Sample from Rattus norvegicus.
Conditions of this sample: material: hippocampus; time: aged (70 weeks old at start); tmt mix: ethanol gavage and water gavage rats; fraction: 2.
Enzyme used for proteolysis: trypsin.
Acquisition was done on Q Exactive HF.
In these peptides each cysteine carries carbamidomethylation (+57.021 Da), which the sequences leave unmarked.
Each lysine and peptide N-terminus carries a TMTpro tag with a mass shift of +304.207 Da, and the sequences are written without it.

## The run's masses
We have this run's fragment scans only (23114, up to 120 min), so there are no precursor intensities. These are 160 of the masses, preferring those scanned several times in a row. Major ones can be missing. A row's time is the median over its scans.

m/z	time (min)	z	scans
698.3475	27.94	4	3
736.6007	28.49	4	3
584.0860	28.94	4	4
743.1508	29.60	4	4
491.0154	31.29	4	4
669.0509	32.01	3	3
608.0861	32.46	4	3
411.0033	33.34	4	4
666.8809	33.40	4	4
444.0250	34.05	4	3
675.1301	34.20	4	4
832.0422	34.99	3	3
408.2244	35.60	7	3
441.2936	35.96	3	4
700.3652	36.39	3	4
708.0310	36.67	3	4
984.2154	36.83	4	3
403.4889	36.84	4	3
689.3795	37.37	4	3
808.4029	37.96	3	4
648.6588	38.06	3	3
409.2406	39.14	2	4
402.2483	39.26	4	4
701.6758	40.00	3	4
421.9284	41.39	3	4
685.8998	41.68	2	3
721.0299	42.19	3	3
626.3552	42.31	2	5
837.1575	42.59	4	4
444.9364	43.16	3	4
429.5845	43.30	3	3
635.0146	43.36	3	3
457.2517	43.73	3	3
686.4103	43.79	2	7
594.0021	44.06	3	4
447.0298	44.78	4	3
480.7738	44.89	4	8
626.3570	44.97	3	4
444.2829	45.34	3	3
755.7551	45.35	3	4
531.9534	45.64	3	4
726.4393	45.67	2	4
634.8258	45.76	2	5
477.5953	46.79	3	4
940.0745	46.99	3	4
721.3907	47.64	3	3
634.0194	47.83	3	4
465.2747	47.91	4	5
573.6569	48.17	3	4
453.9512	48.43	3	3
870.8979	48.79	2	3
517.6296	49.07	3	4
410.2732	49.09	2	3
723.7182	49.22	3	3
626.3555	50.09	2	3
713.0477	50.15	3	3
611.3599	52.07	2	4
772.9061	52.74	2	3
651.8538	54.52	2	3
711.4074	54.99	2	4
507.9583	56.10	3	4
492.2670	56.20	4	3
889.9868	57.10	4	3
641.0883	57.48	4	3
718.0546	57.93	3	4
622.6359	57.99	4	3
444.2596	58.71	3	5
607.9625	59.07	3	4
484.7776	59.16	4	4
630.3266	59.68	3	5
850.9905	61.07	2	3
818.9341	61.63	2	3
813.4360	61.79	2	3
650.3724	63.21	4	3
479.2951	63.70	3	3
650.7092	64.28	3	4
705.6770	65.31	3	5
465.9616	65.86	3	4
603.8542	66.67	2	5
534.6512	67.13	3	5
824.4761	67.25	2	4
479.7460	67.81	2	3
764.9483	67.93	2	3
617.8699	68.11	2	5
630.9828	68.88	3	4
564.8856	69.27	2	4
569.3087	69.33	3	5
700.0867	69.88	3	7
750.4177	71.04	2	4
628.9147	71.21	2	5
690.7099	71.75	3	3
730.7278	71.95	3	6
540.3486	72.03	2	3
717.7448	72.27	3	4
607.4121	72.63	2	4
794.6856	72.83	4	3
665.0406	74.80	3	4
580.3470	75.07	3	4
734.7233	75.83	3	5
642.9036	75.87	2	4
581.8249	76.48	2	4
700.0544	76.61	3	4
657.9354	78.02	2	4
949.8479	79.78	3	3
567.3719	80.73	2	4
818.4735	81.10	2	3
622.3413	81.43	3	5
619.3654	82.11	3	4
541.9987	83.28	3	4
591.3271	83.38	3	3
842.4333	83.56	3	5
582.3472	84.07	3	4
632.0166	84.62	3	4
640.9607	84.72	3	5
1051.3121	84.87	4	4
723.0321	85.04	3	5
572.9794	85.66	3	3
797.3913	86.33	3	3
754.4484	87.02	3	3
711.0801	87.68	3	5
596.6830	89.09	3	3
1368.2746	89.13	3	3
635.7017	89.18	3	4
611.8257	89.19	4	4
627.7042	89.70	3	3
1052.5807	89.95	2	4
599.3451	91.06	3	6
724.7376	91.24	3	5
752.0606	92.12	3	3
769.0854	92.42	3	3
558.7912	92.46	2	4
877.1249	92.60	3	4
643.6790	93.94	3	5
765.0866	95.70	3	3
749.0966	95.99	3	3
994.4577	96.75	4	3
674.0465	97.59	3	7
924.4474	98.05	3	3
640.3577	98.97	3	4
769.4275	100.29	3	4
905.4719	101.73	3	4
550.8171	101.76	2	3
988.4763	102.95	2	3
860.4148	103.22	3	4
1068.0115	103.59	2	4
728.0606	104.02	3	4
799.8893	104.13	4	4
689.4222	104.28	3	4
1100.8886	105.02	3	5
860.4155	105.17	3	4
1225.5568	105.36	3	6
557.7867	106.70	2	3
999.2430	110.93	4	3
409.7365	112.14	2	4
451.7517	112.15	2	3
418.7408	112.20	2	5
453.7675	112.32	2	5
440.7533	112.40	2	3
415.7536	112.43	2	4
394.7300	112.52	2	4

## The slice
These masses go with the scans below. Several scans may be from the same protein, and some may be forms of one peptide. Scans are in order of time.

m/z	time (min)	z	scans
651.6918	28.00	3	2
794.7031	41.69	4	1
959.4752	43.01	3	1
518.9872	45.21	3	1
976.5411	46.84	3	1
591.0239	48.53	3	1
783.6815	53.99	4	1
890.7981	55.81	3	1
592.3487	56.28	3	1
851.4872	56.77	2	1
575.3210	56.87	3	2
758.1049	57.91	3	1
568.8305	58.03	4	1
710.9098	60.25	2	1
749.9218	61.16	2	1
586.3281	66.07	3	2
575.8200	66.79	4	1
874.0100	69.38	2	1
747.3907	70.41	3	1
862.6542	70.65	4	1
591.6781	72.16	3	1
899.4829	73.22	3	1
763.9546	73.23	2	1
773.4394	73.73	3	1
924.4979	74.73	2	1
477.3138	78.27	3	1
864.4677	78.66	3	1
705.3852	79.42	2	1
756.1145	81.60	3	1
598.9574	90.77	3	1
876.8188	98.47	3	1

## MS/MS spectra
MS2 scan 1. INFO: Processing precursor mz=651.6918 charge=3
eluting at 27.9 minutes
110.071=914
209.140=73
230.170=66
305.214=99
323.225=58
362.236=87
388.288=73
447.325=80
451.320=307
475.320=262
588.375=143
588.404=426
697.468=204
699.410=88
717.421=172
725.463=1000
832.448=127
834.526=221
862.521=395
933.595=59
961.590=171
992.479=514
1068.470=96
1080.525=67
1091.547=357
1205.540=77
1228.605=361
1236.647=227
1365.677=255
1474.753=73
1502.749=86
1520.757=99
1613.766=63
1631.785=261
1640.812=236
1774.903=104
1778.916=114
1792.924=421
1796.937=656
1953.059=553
Ion assignments:
m/z 451.32: y1
m/z 588.38: y2
m/z 717.42: y3
m/z 832.45: y4
m/z 992.48: y5
m/z 1091.55: y6
m/z 1228.61: y7
m/z 362.24: b1
m/z 475.32: b2
m/z 588.40: b3
m/z 725.46: b4
m/z 862.52: b5
m/z 961.59: b6
m/z 1236.65: b8
m/z 1502.75: b10
m/z 699.41: y3-H2O
m/z 447.33: a2
m/z 697.47: a4
m/z 834.53: a5
m/z 933.60: a6
m/z 1474.75: a10
m/z 1953.06: precursor
m/z 110.07: imm H
m/z 305.21: cleaved tag
Top candidate: GIIHHVCDEHK 99%
Protein: DEP domain containing MTOR-interacting protein (Deptor, F1M8Y4)

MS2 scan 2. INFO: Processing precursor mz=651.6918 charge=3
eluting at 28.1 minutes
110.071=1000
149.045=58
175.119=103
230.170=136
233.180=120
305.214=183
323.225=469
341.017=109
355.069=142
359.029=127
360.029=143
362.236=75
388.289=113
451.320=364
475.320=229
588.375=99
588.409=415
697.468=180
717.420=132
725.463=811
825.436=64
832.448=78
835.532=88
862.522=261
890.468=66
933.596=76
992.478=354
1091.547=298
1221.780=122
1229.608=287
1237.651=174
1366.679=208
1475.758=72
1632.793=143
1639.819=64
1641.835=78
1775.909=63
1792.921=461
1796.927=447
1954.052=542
Same precursor as scan 1 and at about the same time. Shared peaks include scan 1's b4, b5, y1, y2, y3, y4, y5 and y6.
Ion assignments:
m/z 451.32: y1
m/z 588.38: y2
m/z 717.42: y3
m/z 832.45: y4
m/z 992.48: y5
m/z 1091.55: y6
m/z 362.24: b1
m/z 475.32: b2
m/z 588.41: b3
m/z 725.46: b4
m/z 862.52: b5
m/z 697.47: a4
m/z 110.07: imm H
m/z 305.21: cleaved tag
Top candidate: GIIHHVCDEHK 99%
Protein: DEP domain containing MTOR-interacting protein (Deptor, F1M8Y4)

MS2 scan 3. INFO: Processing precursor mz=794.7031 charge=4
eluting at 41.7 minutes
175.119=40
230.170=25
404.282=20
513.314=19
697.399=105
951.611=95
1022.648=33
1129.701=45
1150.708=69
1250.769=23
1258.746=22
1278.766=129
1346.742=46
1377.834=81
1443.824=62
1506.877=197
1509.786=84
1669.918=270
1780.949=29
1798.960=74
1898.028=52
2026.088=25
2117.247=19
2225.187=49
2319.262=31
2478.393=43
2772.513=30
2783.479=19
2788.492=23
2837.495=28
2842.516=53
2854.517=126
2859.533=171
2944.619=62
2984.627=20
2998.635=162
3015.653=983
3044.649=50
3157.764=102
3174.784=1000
Ion assignments:
m/z 175.12: y1
m/z 513.31: y5
m/z 697.40: y7
m/z 1129.70: y8
m/z 1258.75: y9
m/z 1443.82: y11
m/z 1669.92: y13
m/z 1798.96: y14
m/z 1898.03: y15
m/z 2026.09: y16
m/z 2225.19: y18
m/z 2772.51: y20
m/z 404.28: b1
m/z 951.61: b3
m/z 1022.65: b4
m/z 1150.71: b5
m/z 1278.77: b6
m/z 1377.83: b7
m/z 1506.88: b8
m/z 1780.95: y14-H2O
m/z 2984.63: b20-NH3
m/z 1250.77: a6
Top candidate: VKDAQQVEPEGQEKPSPAAVR 99%
Protein: Proline-rich coiled-coil 2C (Prrc2c, A0ABK0LXS5)

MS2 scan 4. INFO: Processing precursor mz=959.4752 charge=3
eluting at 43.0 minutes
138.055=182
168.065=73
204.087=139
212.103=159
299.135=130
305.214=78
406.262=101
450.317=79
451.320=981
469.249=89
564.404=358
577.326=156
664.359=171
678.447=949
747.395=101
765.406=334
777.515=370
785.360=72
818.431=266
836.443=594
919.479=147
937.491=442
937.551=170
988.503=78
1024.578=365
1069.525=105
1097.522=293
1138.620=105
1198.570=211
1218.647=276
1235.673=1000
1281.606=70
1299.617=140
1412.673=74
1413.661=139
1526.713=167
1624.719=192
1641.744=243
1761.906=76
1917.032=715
Ion assignments:
m/z 451.32: y1
m/z 564.40: y2
m/z 678.45: y3
m/z 777.52: y4
m/z 937.55: y5
m/z 1024.58: y6
m/z 1138.62: y7
m/z 1235.67: y8
m/z 406.26: b1
m/z 577.33: b3
m/z 664.36: b4
m/z 765.41: b5
m/z 836.44: b6
m/z 937.49: b7
m/z 1097.52: b8
m/z 1198.57: b9
m/z 1299.62: b10
m/z 1413.66: b11
m/z 1641.74: b13
m/z 1218.65: y8-NH3
m/z 747.40: b5-H2O
m/z 818.43: b6-H2O
m/z 919.48: b7-H2O
m/z 1281.61: b10-H2O
m/z 1624.72: b13-NH3
m/z 1069.53: a8
m/z 212.10: int(NP)
m/z 299.14: int(PNS)
m/z 305.21: cleaved tag
Top candidate: TGNSTATCTTNNNPNSCVNIK 99%
Protein: Potassium voltage-gated channel subfamily A member 3 (Kcna3, P15384)

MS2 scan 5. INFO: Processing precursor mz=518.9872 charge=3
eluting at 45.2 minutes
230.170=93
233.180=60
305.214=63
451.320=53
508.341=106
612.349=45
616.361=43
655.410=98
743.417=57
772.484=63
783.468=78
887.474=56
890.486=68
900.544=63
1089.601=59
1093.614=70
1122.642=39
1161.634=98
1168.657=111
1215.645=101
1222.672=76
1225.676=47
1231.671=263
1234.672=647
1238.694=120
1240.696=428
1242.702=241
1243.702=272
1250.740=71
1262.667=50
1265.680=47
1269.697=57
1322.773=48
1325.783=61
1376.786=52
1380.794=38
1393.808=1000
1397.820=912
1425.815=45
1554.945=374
Ion assignments: -
Top candidate: unidentified

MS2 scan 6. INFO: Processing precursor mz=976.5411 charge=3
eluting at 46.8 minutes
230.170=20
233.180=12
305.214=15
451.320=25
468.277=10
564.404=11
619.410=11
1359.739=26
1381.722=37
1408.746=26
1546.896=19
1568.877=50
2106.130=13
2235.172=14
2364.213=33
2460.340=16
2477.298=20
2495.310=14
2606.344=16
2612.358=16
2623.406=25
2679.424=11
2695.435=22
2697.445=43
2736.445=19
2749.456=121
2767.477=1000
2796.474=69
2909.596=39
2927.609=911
Ion assignments:
m/z 451.32: y1
m/z 564.40: y2
m/z 1568.88: y7
m/z 2460.34: y12
m/z 468.28: b1
m/z 1359.74: b6
m/z 2106.13: b9
m/z 2235.17: b10
m/z 2364.21: b11
m/z 2477.30: b12
m/z 2927.61: precursor
m/z 305.21: cleaved tag
Top candidate: YSQKEDKYEEEIK, carrying a sodium ion in place of a proton (+21.982 Da) at an undetermined site 40%; anything else 60%
Protein: Tropomyosin alpha-3 chain (Tpm3, Q63610) (or a close relative), if the peptide is right

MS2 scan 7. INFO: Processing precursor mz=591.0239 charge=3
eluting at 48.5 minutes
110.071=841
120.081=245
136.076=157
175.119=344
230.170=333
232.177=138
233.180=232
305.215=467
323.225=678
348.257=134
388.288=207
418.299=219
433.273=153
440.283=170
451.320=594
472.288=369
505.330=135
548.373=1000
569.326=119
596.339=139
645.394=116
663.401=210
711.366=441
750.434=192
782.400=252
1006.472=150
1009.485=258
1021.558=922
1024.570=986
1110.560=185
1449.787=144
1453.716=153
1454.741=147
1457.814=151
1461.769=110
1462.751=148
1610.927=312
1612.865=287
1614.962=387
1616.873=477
Ion assignments: -
Top candidate: unassigned

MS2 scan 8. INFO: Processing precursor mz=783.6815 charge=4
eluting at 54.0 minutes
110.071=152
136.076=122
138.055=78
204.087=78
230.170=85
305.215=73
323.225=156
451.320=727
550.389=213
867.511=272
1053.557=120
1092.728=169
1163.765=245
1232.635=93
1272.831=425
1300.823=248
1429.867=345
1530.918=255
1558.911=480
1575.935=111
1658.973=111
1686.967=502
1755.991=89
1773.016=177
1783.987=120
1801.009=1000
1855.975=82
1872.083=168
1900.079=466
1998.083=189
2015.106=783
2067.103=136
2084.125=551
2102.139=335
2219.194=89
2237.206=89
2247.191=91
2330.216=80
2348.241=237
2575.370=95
Ion assignments:
m/z 451.32: y1
m/z 550.39: y2
m/z 867.51: y5
m/z 1232.64: y8
m/z 1092.73: b4
m/z 1163.77: b5
m/z 1300.82: b6
m/z 1429.87: b7
m/z 1558.91: b8
m/z 1686.97: b9
m/z 1801.01: b10
m/z 1900.08: b11
m/z 2015.11: b12
m/z 2102.14: b13
m/z 1783.99: b10-NH3
m/z 1998.08: b12-NH3
m/z 2084.13: b13-H2O
m/z 2247.19: b14-H2O
m/z 2348.24: b15-H2O
m/z 1272.83: a6
m/z 1530.92: a8
m/z 1658.97: a9
m/z 1773.02: a10
m/z 1872.08: a11
m/z 110.07: imm H
m/z 136.08: imm Y
m/z 305.22: cleaved tag
Top candidate: KLLEAHEEQNVDSYTESVK 99%
Protein: Alpha-soluble NSF attachment protein (Napa, P54921)

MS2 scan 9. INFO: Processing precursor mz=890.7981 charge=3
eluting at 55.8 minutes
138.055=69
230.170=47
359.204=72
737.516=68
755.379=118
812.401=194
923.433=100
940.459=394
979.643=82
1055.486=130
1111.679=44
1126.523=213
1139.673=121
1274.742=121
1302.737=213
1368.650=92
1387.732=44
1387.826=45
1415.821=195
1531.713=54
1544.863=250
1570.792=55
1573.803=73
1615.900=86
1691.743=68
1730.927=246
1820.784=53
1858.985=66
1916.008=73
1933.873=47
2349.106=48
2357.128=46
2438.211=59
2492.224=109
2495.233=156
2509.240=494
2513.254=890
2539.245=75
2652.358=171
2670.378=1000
Ion assignments:
m/z 359.20: y3
m/z 755.38: y7
m/z 812.40: y8
m/z 940.46: y9
m/z 1055.49: y10
m/z 1126.52: y11
m/z 1368.65: y13
m/z 1531.71: y14
m/z 1691.74: y15
m/z 1820.78: y16
m/z 1933.87: y17
m/z 737.52: b1
m/z 979.64: b3
m/z 1139.67: b4
m/z 1302.74: b5
m/z 1415.82: b6
m/z 1544.86: b7
m/z 1615.90: b8
m/z 1730.93: b9
m/z 1858.99: b10
m/z 1916.01: b11
m/z 923.43: y9-NH3
m/z 1111.68: a4
m/z 1274.74: a5
m/z 1387.83: a6
m/z 2670.38: precursor
Top candidate: KIECYLEADQGPANNPSR 99%
Protein: Centrosomal protein of 41 kDa (Cep41, Q4KM37)

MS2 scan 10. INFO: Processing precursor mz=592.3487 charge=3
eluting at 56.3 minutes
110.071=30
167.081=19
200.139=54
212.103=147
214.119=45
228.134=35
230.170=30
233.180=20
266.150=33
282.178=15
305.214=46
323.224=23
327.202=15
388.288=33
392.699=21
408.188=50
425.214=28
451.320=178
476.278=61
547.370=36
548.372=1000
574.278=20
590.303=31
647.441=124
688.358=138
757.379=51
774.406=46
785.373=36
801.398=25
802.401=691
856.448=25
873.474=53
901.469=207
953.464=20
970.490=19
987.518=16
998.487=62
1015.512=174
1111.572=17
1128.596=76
Ion assignments:
m/z 451.32: y1
m/z 548.37: y2
m/z 647.44: y3
m/z 476.28: b2
m/z 688.36: b4
m/z 802.40: b5
m/z 901.47: b6
m/z 1015.51: b7
m/z 1128.60: b8
m/z 574.28: b3-NH3
m/z 785.37: b5-NH3
m/z 998.49: b7-NH3
m/z 1111.57: b8-NH3
m/z 774.41: a5
m/z 873.47: a6
m/z 987.52: a7
m/z 200.14: int(NI-CO)
m/z 212.10: int(PN)
m/z 214.12: int(NV)
m/z 228.13: int(NI)
m/z 327.20: int(VNI)
m/z 425.21: int(PNVN)
m/z 305.21: cleaved tag
Top candidate: GNDPNVNIVPK 99%
Protein: Proline-rich coiled-coil 2C (Prrc2c, A0ABK0LXS5)

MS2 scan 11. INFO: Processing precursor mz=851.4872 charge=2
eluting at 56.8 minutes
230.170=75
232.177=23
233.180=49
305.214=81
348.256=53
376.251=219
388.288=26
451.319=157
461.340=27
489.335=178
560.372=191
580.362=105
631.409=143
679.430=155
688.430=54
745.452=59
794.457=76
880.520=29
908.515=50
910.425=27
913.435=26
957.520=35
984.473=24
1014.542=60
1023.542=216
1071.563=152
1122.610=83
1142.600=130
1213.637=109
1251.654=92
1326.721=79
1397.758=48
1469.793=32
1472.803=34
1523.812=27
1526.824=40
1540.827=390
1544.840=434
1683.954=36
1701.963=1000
Ion assignments:
m/z 451.32: y1
m/z 580.36: y2
m/z 679.43: y3
m/z 794.46: y4
m/z 957.52: y5
m/z 1014.54: y6
m/z 1071.56: y7
m/z 1142.60: y8
m/z 1213.64: y9
m/z 1326.72: y10
m/z 376.25: b1
m/z 489.34: b2
m/z 560.37: b3
m/z 631.41: b4
m/z 688.43: b5
m/z 745.45: b6
m/z 908.52: b7
m/z 1023.54: b8
m/z 1122.61: b9
m/z 1251.65: b10
m/z 348.26: a1
m/z 461.34: a2
m/z 880.52: a7
m/z 1701.96: precursor
m/z 305.21: cleaved tag
Top candidate: ALAAGGYDVEK 99%
Protein: Histone H1.5 (H1-5, D3ZBN0)

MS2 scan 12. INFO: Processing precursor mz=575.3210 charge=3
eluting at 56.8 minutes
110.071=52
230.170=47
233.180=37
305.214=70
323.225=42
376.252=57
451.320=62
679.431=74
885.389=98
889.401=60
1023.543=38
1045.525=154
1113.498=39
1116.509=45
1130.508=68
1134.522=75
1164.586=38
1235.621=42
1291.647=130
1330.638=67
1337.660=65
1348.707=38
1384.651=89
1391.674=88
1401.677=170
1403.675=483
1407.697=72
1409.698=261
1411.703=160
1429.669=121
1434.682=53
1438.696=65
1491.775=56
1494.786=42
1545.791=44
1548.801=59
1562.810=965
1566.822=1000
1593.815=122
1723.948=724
Ion assignments:
m/z 451.32: y1
m/z 679.43: y3
m/z 1164.59: y8
m/z 1235.62: y9
m/z 1348.71: y10
m/z 376.25: b1
m/z 1045.53: b8
m/z 1723.95: precursor
m/z 305.21: cleaved tag
Top candidate: ALAAGGYDVEK, carrying a sodium ion in place of a proton (+21.982 Da) at an undetermined site 40%; anything else 60%
Protein: Histone H1.5 (H1-5, D3ZBN0), if the peptide is right

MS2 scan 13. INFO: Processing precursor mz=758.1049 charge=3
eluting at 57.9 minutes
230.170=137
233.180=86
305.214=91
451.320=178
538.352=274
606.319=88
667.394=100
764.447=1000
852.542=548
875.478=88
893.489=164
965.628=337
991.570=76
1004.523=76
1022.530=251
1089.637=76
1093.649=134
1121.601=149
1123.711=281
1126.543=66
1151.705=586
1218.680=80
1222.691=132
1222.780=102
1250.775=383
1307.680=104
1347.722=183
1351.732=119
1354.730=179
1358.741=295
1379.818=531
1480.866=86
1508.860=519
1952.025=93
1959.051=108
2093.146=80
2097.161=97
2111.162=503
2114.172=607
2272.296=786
Ion assignments:
m/z 451.32: y1
m/z 538.35: y2
m/z 667.39: y3
m/z 764.45: y4
m/z 893.49: y5
m/z 1022.53: y6
m/z 1121.60: y7
m/z 1307.68: y8
m/z 852.54: b2
m/z 965.63: b3
m/z 1151.71: b4
m/z 1250.78: b5
m/z 1379.82: b6
m/z 1508.86: b7
m/z 875.48: y5-H2O
m/z 1004.52: y6-H2O
m/z 1123.71: a4
m/z 1222.78: a5
m/z 1480.87: a7
m/z 2272.30: precursor
m/z 305.21: cleaved tag
Top candidate: KDIWVEEPESK 99%
Protein: Amine oxidase [flavin-containing] A (Maoa, P21396)

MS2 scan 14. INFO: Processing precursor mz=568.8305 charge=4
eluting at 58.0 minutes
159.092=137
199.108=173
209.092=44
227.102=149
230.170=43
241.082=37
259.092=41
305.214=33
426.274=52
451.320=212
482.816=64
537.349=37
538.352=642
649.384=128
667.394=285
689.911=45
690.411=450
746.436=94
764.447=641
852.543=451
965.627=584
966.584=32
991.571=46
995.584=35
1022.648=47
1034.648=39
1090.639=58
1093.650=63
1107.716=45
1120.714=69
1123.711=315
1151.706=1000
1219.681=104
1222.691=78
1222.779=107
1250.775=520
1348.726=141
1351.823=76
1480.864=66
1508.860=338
Same neutral mass as scan 13, in a different charge state and at about the same time. Recurring here: scan 13's b3, b4, b5, b7, y1, y2, y3 and y4.
Ion assignments:
m/z 451.32: y1
m/z 538.35: y2
m/z 667.39: y3
m/z 764.45: y4
m/z 852.54: b2
m/z 965.63: b3
m/z 1151.71: b4
m/z 1250.78: b5
m/z 690.41: b6 2+
m/z 1508.86: b7
m/z 649.38: y3-H2O
m/z 746.44: y4-H2O
m/z 1123.71: a4
m/z 1222.78: a5
m/z 1480.86: a7
m/z 199.11: int(EP-CO)
m/z 209.09: int(EP-H2O)
m/z 227.10: int(EP)
m/z 241.08: int(EE-H2O)
m/z 259.09: int(EE)
m/z 159.09: imm W
m/z 305.21: cleaved tag
Top candidate: KDIWVEEPESK 99%
Protein: Amine oxidase [flavin-containing] A (Maoa, P21396)

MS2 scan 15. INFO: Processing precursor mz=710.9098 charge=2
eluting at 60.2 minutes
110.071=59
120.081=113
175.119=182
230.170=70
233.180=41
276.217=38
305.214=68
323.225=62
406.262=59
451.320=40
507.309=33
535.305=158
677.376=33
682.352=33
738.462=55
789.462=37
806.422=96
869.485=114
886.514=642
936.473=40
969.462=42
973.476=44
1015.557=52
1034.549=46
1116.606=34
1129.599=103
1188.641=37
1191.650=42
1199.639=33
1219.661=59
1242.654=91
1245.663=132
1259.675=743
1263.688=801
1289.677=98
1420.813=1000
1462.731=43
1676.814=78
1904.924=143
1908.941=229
Ion assignments:
m/z 175.12: y1
m/z 789.46: y7
m/z 886.51: y8
m/z 1015.56: y9
m/z 406.26: b1
m/z 535.31: b2
m/z 1034.55: b7
m/z 507.31: a2
m/z 1420.81: precursor
m/z 120.08: imm F
m/z 305.21: cleaved tag
Top candidate: TEPPGTFLVR 99%
Protein: Ras and Rab interactor 1 (Rin1, P97680)

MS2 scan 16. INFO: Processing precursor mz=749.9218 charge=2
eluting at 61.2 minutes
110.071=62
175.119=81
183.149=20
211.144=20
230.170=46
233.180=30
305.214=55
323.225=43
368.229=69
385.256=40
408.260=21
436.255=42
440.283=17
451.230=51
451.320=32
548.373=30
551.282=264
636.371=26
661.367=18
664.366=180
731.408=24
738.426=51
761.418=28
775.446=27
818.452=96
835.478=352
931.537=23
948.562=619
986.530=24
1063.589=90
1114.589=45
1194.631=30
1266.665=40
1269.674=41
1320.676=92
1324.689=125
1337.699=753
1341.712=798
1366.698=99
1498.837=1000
Ion assignments:
m/z 175.12: y1
m/z 385.26: y3
m/z 738.43: y7
m/z 835.48: y8
m/z 948.56: y9
m/z 1063.59: y10
m/z 436.26: b1
m/z 551.28: b2
m/z 664.37: b3
m/z 761.42: b4
m/z 986.53: b7
m/z 1114.59: b8
m/z 368.23: y3-NH3
m/z 818.45: y8-NH3
m/z 931.54: y9-NH3
m/z 408.26: a1
m/z 636.37: a3
m/z 1498.84: precursor
m/z 451.23: int(PPAGQ)
m/z 305.21: cleaved tag
Top candidate: MDLPPAGQPLR 99%
Protein: Capping protein regulator and myosin 1 linker 2 (Carmil2, A0A8I6AF10)

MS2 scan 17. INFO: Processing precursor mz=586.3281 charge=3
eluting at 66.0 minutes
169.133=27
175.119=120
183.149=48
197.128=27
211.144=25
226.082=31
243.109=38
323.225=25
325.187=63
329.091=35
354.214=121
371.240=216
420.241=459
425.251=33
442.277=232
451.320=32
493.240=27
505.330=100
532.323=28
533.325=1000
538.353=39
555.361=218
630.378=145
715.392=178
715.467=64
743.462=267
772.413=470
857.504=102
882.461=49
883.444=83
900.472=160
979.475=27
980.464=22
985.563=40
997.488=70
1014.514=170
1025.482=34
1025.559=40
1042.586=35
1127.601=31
Ion assignments:
m/z 175.12: y1
m/z 371.24: y3
m/z 442.28: y4
m/z 555.36: y5
m/z 715.39: y6
m/z 772.41: y7
m/z 900.47: y8
m/z 1014.51: y9
m/z 1127.60: y10
m/z 420.24: b1
m/z 533.33: b2
m/z 630.38: b3
m/z 743.46: b4
m/z 857.50: b5
m/z 985.56: b6
m/z 1042.59: b7
m/z 354.21: y3-NH3
m/z 425.25: y4-NH3
m/z 883.44: y8-NH3
m/z 997.49: y9-NH3
m/z 1025.56: b7-NH3
m/z 505.33: a2
m/z 715.47: a4
m/z 169.13: int(PV-CO)
m/z 183.15: int(IP-CO)
m/z 197.13: int(PV)
m/z 211.14: int(IP)
m/z 243.11: int(NQ)
m/z 325.19: int(PLN)
Top candidate: DIPLNQGCLAPVR 99%
Protein: 5-oxoprolinase (Oplah, P97608)

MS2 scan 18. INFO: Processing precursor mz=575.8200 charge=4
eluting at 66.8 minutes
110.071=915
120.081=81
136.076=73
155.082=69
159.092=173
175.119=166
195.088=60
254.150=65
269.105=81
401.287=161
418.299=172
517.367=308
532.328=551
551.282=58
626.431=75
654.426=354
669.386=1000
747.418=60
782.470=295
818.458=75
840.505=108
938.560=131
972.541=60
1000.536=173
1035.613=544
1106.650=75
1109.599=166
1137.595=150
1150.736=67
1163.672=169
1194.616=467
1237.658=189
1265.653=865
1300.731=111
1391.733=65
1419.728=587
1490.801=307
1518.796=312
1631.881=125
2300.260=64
Ion assignments:
m/z 175.12: y1
m/z 401.29: y3
m/z 532.33: y4
m/z 669.39: y5
m/z 782.47: y6
m/z 938.56: y8
m/z 1035.61: y9
m/z 1106.65: y10
m/z 1163.67: y11
m/z 1300.73: y12
m/z 418.30: b1
m/z 517.37: b2
m/z 654.43: b3
m/z 840.51: b4
m/z 1000.54: b5
m/z 1137.60: b6
m/z 1194.62: b7
m/z 1265.65: b8
m/z 1419.73: b10
m/z 1518.80: b11
m/z 1631.88: b12
m/z 626.43: a3
m/z 972.54: a5
m/z 1109.60: a6
m/z 1237.66: a8
m/z 1391.73: a10
m/z 1490.80: a11
m/z 2300.26: precursor
m/z 155.08: int(PG)
m/z 195.09: int(HG)
m/z 254.15: int(PGV)
m/z 269.11: int(HM)
m/z 110.07: imm H
m/z 159.09: imm W
Top candidate: LVHWCHGAPGVIHMLLR 99%
Protein: LanC like glutathione S-transferase 2 (Lancl2, A0ABK0LJ32)

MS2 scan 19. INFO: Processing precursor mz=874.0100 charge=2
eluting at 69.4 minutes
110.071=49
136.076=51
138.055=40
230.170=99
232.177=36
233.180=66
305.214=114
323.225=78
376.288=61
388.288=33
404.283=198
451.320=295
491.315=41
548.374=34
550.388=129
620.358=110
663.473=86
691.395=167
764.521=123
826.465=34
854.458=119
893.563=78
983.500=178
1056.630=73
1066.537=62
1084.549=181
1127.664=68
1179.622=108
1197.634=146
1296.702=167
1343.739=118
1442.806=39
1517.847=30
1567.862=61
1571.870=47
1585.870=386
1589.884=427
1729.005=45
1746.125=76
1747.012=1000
Ion assignments:
m/z 451.32: y1
m/z 550.39: y2
m/z 663.47: y3
m/z 764.52: y4
m/z 893.56: y5
m/z 1056.63: y6
m/z 1127.66: y7
m/z 1343.74: y9
m/z 404.28: b1
m/z 491.32: b2
m/z 620.36: b3
m/z 691.40: b4
m/z 854.46: b5
m/z 983.50: b6
m/z 1084.55: b7
m/z 1197.63: b8
m/z 1296.70: b9
m/z 1066.54: b7-H2O
m/z 1179.62: b8-H2O
m/z 376.29: a1
m/z 826.47: a5
m/z 1747.01: precursor
m/z 136.08: imm Y
m/z 305.21: cleaved tag
Top candidate: VSEAYETLVK 99%
Protein: Angiomotin (Amot, A0A0G2JX94)

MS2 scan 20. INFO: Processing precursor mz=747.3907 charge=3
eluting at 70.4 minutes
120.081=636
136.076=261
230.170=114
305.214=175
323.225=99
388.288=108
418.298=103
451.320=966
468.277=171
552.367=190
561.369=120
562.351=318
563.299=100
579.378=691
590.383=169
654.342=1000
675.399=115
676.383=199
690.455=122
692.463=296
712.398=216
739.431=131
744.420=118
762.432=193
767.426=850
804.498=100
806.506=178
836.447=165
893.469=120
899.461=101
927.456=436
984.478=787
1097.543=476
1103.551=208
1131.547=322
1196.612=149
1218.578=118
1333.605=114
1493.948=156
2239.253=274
Ion assignments:
m/z 451.32: y1
m/z 579.38: y2
m/z 692.46: y3
m/z 806.51: y4
m/z 468.28: b1
m/z 654.34: b3
m/z 767.43: b4
m/z 927.46: b5
m/z 984.48: b6
m/z 1131.55: b7
m/z 1218.58: b8
m/z 1333.61: b9
m/z 561.37: y2-H2O
m/z 562.35: y2-NH3
m/z 739.43: a4
m/z 899.46: a5
m/z 1103.55: a7
m/z 120.08: imm F
m/z 136.08: imm Y
m/z 305.21: cleaved tag
Top candidate: YGEICGFSDTNLQK 99%
Protein: NLR family member X1 (Nlrx1, Q5FVQ8)

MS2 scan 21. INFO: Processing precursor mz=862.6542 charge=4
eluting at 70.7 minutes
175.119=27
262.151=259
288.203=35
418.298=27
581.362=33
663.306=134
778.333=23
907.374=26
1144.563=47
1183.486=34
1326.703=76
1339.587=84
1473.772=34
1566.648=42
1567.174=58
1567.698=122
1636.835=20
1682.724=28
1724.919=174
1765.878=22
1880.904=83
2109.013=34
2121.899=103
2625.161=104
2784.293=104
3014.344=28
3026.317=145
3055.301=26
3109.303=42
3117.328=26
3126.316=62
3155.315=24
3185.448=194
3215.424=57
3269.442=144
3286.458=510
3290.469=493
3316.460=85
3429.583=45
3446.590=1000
Ion assignments:
m/z 175.12: y1
m/z 262.15: y2
m/z 663.31: y6
m/z 778.33: y7
m/z 907.37: y8
m/z 1183.49: y10
m/z 1339.59: y11
m/z 1567.70: y13
m/z 1682.72: y14
m/z 2121.90: y17
m/z 3014.34: y22
m/z 1326.70: b6
m/z 1473.77: b7
m/z 1636.84: b8
m/z 1765.88: b9
m/z 1880.90: b10
m/z 2109.01: b12
Top candidate: ESKEEDFYEDLDRFEEN[Deamidated]GTQDSR 99%
Protein: Guanylate cyclase soluble subunit beta-1 (Gucy1b1, P20595)

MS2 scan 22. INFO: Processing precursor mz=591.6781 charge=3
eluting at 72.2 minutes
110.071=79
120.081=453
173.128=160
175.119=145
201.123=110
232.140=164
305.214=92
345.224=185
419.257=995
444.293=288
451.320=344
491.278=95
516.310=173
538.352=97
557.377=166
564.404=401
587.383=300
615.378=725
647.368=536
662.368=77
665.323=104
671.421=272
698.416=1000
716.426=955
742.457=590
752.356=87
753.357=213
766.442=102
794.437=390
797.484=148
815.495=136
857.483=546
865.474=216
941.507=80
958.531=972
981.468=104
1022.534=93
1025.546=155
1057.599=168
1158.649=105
Ion assignments:
m/z 175.12: y1
m/z 232.14: y2
m/z 345.22: y3
m/z 444.29: y4
m/z 557.38: y5
m/z 671.42: y6
m/z 742.46: y7
m/z 857.48: y8
m/z 958.53: y9
m/z 1057.60: y10
m/z 1158.65: y11
m/z 419.26: b2
m/z 516.31: b3
m/z 615.38: b4
m/z 716.43: b5
m/z 815.50: b6
m/z 941.51: y9-NH3
m/z 698.42: b5-H2O
m/z 797.48: b6-H2O
m/z 587.38: a4
m/z 173.13: int(VT-CO)
m/z 201.12: int(VT)
m/z 305.21: cleaved tag
Top candidate: GGPVTVTDANLVLGR 99%
Protein: 5-oxoprolinase (Oplah, P97608)

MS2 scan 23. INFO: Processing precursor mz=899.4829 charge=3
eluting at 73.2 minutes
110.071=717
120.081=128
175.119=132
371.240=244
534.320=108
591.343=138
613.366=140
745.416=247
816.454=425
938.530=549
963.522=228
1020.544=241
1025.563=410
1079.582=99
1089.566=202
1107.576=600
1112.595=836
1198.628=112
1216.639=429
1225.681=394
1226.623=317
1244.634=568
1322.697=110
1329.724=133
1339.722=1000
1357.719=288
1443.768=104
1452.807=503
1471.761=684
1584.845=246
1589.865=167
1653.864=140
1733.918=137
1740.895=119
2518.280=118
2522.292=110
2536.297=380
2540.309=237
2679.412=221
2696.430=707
Ion assignments:
m/z 175.12: y1
m/z 371.24: y3
m/z 613.37: y5
m/z 938.53: y8
m/z 1025.56: y9
m/z 1112.60: y10
m/z 1225.68: y11
m/z 1339.72: y12
m/z 1452.81: y13
m/z 1589.87: y14
m/z 1733.92: y16
m/z 534.32: b2
m/z 591.34: b3
m/z 745.42: b5
m/z 816.45: b6
m/z 963.52: b7
m/z 1020.54: b8
m/z 1107.58: b9
m/z 1244.63: b10
m/z 1357.72: b11
m/z 1471.76: b12
m/z 1584.85: b13
m/z 1322.70: y12-NH3
m/z 1089.57: b9-H2O
m/z 1226.62: b10-H2O
m/z 1653.86: b14-H2O
m/z 1740.90: b15-H2O
m/z 1079.58: a9
m/z 1216.64: a10
m/z 1329.72: a11
m/z 1443.77: a12
m/z 2696.43: precursor
m/z 110.07: imm H
m/z 120.08: imm F
Top candidate: TQGPGAFGSHLNLSSPVEIEPVR 99%
Protein: Ras and Rab interactor 1 (Rin1, P97680)

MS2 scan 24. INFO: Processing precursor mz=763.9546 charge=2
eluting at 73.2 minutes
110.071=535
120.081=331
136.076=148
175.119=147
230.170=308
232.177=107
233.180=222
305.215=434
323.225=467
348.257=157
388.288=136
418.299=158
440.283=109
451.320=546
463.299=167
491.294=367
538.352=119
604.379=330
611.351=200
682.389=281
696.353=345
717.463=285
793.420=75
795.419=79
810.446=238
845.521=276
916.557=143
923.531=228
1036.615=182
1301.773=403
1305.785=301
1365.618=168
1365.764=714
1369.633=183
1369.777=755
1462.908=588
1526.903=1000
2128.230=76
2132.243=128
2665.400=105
Ion assignments:
m/z 451.32: y1
m/z 611.35: y2
m/z 682.39: y3
m/z 810.45: y4
m/z 923.53: y5
m/z 1036.62: y6
m/z 491.29: b1
m/z 604.38: b2
m/z 717.46: b3
m/z 845.52: b4
m/z 916.56: b5
m/z 793.42: y4-NH3
m/z 463.30: a1
m/z 1526.90: precursor
m/z 305.22: cleaved tag
Top candidate: WLLQACK 99%
Protein: Ras and Rab interactor 1 (Rin1, P97680)

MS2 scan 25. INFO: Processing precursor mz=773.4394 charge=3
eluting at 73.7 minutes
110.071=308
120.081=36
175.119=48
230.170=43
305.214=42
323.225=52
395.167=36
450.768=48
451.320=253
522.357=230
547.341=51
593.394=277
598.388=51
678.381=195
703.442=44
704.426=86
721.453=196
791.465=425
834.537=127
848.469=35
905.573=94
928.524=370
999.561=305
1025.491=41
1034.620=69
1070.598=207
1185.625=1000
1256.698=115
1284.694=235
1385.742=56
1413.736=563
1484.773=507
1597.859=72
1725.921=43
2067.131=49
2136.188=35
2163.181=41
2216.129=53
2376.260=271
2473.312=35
Ion assignments:
m/z 451.32: y1
m/z 522.36: y2
m/z 593.39: y3
m/z 721.45: y4
m/z 834.54: y5
m/z 905.57: y6
m/z 1034.62: y7
m/z 547.34: b2
m/z 678.38: b3
m/z 791.47: b4
m/z 928.52: b5
m/z 999.56: b6
m/z 1070.60: b7
m/z 1185.63: b8
m/z 1284.69: b9
m/z 1413.74: b10
m/z 1484.77: b11
m/z 1597.86: b12
m/z 1725.92: b13
m/z 703.44: y4-H2O
m/z 704.43: y4-NH3
m/z 1256.70: a9
m/z 1385.74: a10
m/z 395.17: int(HAAD)
m/z 110.07: imm H
m/z 305.21: cleaved tag
Top candidate: ELMLHAADVEALQAAK 99%
Protein: Nucleoprotein TPR (Tpr, F1MA98)

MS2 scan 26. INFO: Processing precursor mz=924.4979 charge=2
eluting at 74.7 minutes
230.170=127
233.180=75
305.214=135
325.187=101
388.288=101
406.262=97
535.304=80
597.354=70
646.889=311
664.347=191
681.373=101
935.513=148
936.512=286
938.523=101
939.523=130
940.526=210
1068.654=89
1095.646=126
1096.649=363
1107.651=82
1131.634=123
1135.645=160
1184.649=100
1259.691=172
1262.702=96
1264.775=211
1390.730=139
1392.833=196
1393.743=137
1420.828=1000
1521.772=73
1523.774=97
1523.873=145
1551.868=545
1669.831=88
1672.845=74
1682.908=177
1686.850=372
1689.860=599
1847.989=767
Ion assignments:
m/z 1184.65: y7
m/z 406.26: b1
m/z 535.30: b2
m/z 664.35: b3
m/z 1096.65: b4
m/z 597.35: b5 2+
m/z 646.89: b6 2+
m/z 1420.83: b7
m/z 1551.87: b8
m/z 1682.91: b9
m/z 1068.65: a4
m/z 1392.83: a7
m/z 1523.87: a8
m/z 1847.99: precursor
m/z 325.19: int(PVQ)
m/z 305.21: cleaved tag
Top candidate: TEEKPVQMMF 99%
Protein: Serpin B6 (Serpinb6a, A0ABK0LM84)

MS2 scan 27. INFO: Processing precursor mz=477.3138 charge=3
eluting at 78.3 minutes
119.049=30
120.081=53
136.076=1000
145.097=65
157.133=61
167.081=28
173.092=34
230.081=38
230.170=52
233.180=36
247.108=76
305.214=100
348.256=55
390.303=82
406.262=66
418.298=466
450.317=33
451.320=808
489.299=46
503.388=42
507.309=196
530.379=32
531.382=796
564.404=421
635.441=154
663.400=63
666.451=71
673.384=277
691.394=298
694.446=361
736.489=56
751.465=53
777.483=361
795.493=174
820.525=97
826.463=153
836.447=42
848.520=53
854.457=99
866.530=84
Ion assignments:
m/z 451.32: y1
m/z 564.40: y2
m/z 635.44: y3
m/z 736.49: y4
m/z 418.30: b1
m/z 531.38: b2
m/z 694.45: b3
m/z 795.49: b4
m/z 866.53: b5
m/z 777.48: b4-H2O
m/z 848.52: b5-H2O
m/z 390.30: a1
m/z 503.39: a2
m/z 666.45: a3
m/z 145.10: int(TA-CO)
m/z 173.09: int(TA)
m/z 136.08: imm Y
m/z 305.21: cleaved tag
Top candidate: LLYTALK 99%
Protein: Ras and Rab interactor 1 (Rin1, P97680)

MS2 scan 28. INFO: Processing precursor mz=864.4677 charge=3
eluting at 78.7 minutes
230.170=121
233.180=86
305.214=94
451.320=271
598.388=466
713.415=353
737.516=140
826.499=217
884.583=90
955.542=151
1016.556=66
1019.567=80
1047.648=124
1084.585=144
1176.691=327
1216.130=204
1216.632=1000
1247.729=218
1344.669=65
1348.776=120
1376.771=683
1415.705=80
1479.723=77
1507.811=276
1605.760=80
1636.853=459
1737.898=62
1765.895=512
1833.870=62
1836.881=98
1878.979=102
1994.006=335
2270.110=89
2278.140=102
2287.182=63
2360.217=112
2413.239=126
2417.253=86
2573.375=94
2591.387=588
Ion assignments:
m/z 451.32: y1
m/z 598.39: y2
m/z 713.42: y3
m/z 826.50: y4
m/z 955.54: y5
m/z 1084.59: y6
m/z 1344.67: y8
m/z 1415.71: y9
m/z 737.52: b1
m/z 884.58: b2
m/z 1047.65: b3
m/z 1176.69: b4
m/z 1247.73: b5
m/z 1376.77: b6
m/z 1507.81: b7
m/z 1636.85: b8
m/z 1765.90: b9
m/z 1878.98: b10
m/z 1994.01: b11
m/z 1836.88: y12-H2O
m/z 1348.78: a6
m/z 1737.90: a9
m/z 2591.39: precursor
m/z 305.21: cleaved tag
Top candidate: KFYEAEMEELDFK 99%
Protein: Serpin B6 (Serpinb6a, A0ABK0LM84)

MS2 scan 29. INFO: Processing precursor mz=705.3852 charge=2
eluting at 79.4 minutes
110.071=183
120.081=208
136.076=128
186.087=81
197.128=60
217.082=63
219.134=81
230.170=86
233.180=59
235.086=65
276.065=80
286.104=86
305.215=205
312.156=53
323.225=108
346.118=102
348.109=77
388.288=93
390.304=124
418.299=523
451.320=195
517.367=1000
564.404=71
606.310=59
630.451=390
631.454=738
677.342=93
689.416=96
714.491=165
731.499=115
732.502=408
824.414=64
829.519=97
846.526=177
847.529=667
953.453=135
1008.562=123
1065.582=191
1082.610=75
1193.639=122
Ion assignments:
m/z 219.13: y2
m/z 418.30: b1
m/z 517.37: b2
m/z 630.45: b3
m/z 731.50: b4
m/z 846.53: b5
m/z 390.30: a1
m/z 346.12: int(CGQ)
m/z 305.22: cleaved tag
Top candidate: IVITDCGQLS 80%; anything else 20%
Protein: Peptidyl-prolyl cis-trans isomerase F, mitochondrial (Ppif, P29117), if the peptide is right

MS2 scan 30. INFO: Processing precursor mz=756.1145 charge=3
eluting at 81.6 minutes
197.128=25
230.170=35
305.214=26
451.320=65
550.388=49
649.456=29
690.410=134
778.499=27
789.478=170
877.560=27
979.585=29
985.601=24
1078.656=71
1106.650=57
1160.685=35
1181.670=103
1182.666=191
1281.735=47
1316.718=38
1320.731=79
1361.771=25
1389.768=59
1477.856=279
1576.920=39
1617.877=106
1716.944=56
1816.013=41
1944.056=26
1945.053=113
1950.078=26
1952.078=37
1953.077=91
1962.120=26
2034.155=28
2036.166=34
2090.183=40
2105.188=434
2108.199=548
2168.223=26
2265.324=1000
Ion assignments:
m/z 451.32: y1
m/z 550.39: y2
m/z 649.46: y3
m/z 778.50: y4
m/z 877.56: y5
m/z 1182.67: y8
m/z 1281.74: y9
m/z 1477.86: y11
m/z 1576.92: y12
m/z 690.41: b5
m/z 789.48: b6
m/z 985.60: b8
m/z 1389.77: b12
m/z 1617.88: b14
m/z 1716.94: b15
m/z 1816.01: b16
m/z 1361.77: a12
m/z 305.21: cleaved tag
Top candidate: GTAGVVPVVPGEVEVVK plus a sodium ion in place of a proton (+21.982 Da), site not determined 90%
Protein: Mitogen-activated protein kinase 3 (Mapk3, P21708)

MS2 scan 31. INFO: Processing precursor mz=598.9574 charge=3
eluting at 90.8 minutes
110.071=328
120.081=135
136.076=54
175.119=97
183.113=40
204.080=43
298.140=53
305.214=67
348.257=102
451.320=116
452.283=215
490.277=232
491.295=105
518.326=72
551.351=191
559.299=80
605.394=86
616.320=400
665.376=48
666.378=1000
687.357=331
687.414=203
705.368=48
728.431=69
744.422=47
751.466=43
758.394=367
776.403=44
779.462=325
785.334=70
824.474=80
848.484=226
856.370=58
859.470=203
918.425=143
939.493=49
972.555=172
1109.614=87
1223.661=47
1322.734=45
Ion assignments: -
Top candidate: no reliable match
Several fragments fit a peptide of similar m/z: WPVHLMETLLPR [z=3] - y1 175.12, b3 687.41, y6 728.43, b4 824.47, y7 859.47, y8 972.56, y9 1109.61

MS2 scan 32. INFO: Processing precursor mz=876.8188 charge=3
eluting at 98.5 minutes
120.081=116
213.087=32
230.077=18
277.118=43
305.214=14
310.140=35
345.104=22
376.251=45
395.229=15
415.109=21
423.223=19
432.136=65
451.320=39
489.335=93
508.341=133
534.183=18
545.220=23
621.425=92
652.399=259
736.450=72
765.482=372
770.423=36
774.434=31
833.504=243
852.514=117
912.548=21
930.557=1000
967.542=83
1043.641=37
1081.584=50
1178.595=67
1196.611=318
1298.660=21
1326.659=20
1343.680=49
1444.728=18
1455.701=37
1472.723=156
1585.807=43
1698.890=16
Ion assignments:
m/z 451.32: y1
m/z 508.34: y2
m/z 621.43: y3
m/z 736.45: y4
m/z 833.50: y5
m/z 930.56: y6
m/z 1043.64: y7
m/z 774.43: y11 2+
m/z 376.25: b1
m/z 489.34: b2
m/z 652.40: b3
m/z 765.48: b4
m/z 852.51: b5
m/z 967.54: b6
m/z 1081.58: b7
m/z 1196.61: b8
m/z 1343.68: b9
m/z 1472.72: b10
m/z 1585.81: b11
m/z 1698.89: b12
m/z 912.55: y6-H2O
m/z 1178.60: b8-H2O
m/z 1326.66: b9-NH3
m/z 1455.70: b10-NH3
m/z 1444.73: a10
m/z 213.09: int(PD)
m/z 230.08: int(DN)
m/z 277.12: int(FE)
m/z 310.14: int(PPD)
m/z 345.10: int(DND)
m/z 423.22: int(LPPD)
m/z 432.14: int(SDND)
m/z 120.08: imm F
m/z 305.21: cleaved tag
Top candidate: ALYLSDNDFEILPPDIGK 99%
Protein: Ras suppressor protein 1 (Rsu1, A0A8I5ZQM5)

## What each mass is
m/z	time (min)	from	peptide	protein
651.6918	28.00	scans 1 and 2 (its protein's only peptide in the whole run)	GIIHHVCDEHK	Deptor (rests on one peptide)
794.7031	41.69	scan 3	VKDAQQVEPEGQEKPSPAAVR	Prrc2c
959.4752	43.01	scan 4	TGNSTATCTTNNNPNSCVNIK	Kcna3
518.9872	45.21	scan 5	not assigned	-
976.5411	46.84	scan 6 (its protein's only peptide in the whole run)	YSQKEDKYEEEIK with a sodium ion in place of a proton (+21.982 Da); the site is not settled (only a guess)	Tpm3 (or a close relative), if the peptide is right (rests on one peptide)
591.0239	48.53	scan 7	not assigned	-
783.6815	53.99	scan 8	KLLEAHEEQNVDSYTESVK	Napa
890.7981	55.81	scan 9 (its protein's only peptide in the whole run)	KIECYLEADQGPANNPSR	Cep41 (rests on one peptide)
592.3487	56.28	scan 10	GNDPNVNIVPK	Prrc2c
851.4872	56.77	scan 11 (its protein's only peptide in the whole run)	ALAAGGYDVEK	H1-5 (rests on one peptide)
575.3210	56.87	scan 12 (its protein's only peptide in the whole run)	ALAAGGYDVEK with a sodium ion in place of a proton (+21.982 Da) (unlocalised) (only a guess)	H1-5, if the peptide is right (rests on one peptide)
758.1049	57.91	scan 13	KDIWVEEPESK	Maoa
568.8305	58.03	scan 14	KDIWVEEPESK	Maoa
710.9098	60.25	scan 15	TEPPGTFLVR	Rin1
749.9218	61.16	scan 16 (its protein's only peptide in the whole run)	MDLPPAGQPLR	Carmil2 (rests on one peptide)
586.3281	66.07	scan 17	DIPLNQGCLAPVR	Oplah
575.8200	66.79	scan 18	LVHWCHGAPGVIHMLLR	Lancl2
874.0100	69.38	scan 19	VSEAYETLVK	Amot
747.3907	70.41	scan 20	YGEICGFSDTNLQK	Nlrx1
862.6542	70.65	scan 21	ESKEEDFYEDLDRFEEN[Deamidated]GTQDSR	Gucy1b1
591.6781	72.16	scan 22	GGPVTVTDANLVLGR	Oplah
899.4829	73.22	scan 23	TQGPGAFGSHLNLSSPVEIEPVR	Rin1
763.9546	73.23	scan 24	WLLQACK	Rin1
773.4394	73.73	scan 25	ELMLHAADVEALQAAK	Tpr
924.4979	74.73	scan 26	TEEKPVQMMF	Serpinb6a
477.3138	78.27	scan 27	LLYTALK	Rin1
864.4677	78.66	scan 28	KFYEAEMEELDFK	Serpinb6a
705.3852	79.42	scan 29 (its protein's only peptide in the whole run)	IVITDCGQLS (uncertain)	Ppif, if the peptide is right (rests on one peptide)
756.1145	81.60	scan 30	GTAGVVPVVPGEVEVVK with a sodium ion in place of a proton (+21.982 Da); the site is not settled	Mapk3
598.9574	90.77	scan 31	not assigned	-
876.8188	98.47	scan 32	ALYLSDNDFEILPPDIGK	Rsu1

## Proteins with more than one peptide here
- Scans 3 and 10: 2 peptides of Proline-rich coiled-coil 2C (Prrc2c, A0ABK0LXS5). These scans cover residues 69-79 and 2092-2112 of its 2864 residues.
- Scans 15, 23, 24 and 27: 4 peptides of Ras and Rab interactor 1 (Rin1, P97680). These scans cover residues 84-93, 474-496 and 514-527 of its 774 residues.
- Scans 17 and 22: 2 peptides of 5-oxoprolinase (Oplah, P97608). These scans cover residues 386-400 and 1046-1058 of its 1288 residues.
- Scans 26 and 28: 2 peptides of Serpin B6 (Serpinb6a, A0ABK0LM84). These scans cover residues 178-190 and 258-267 of its 443 residues.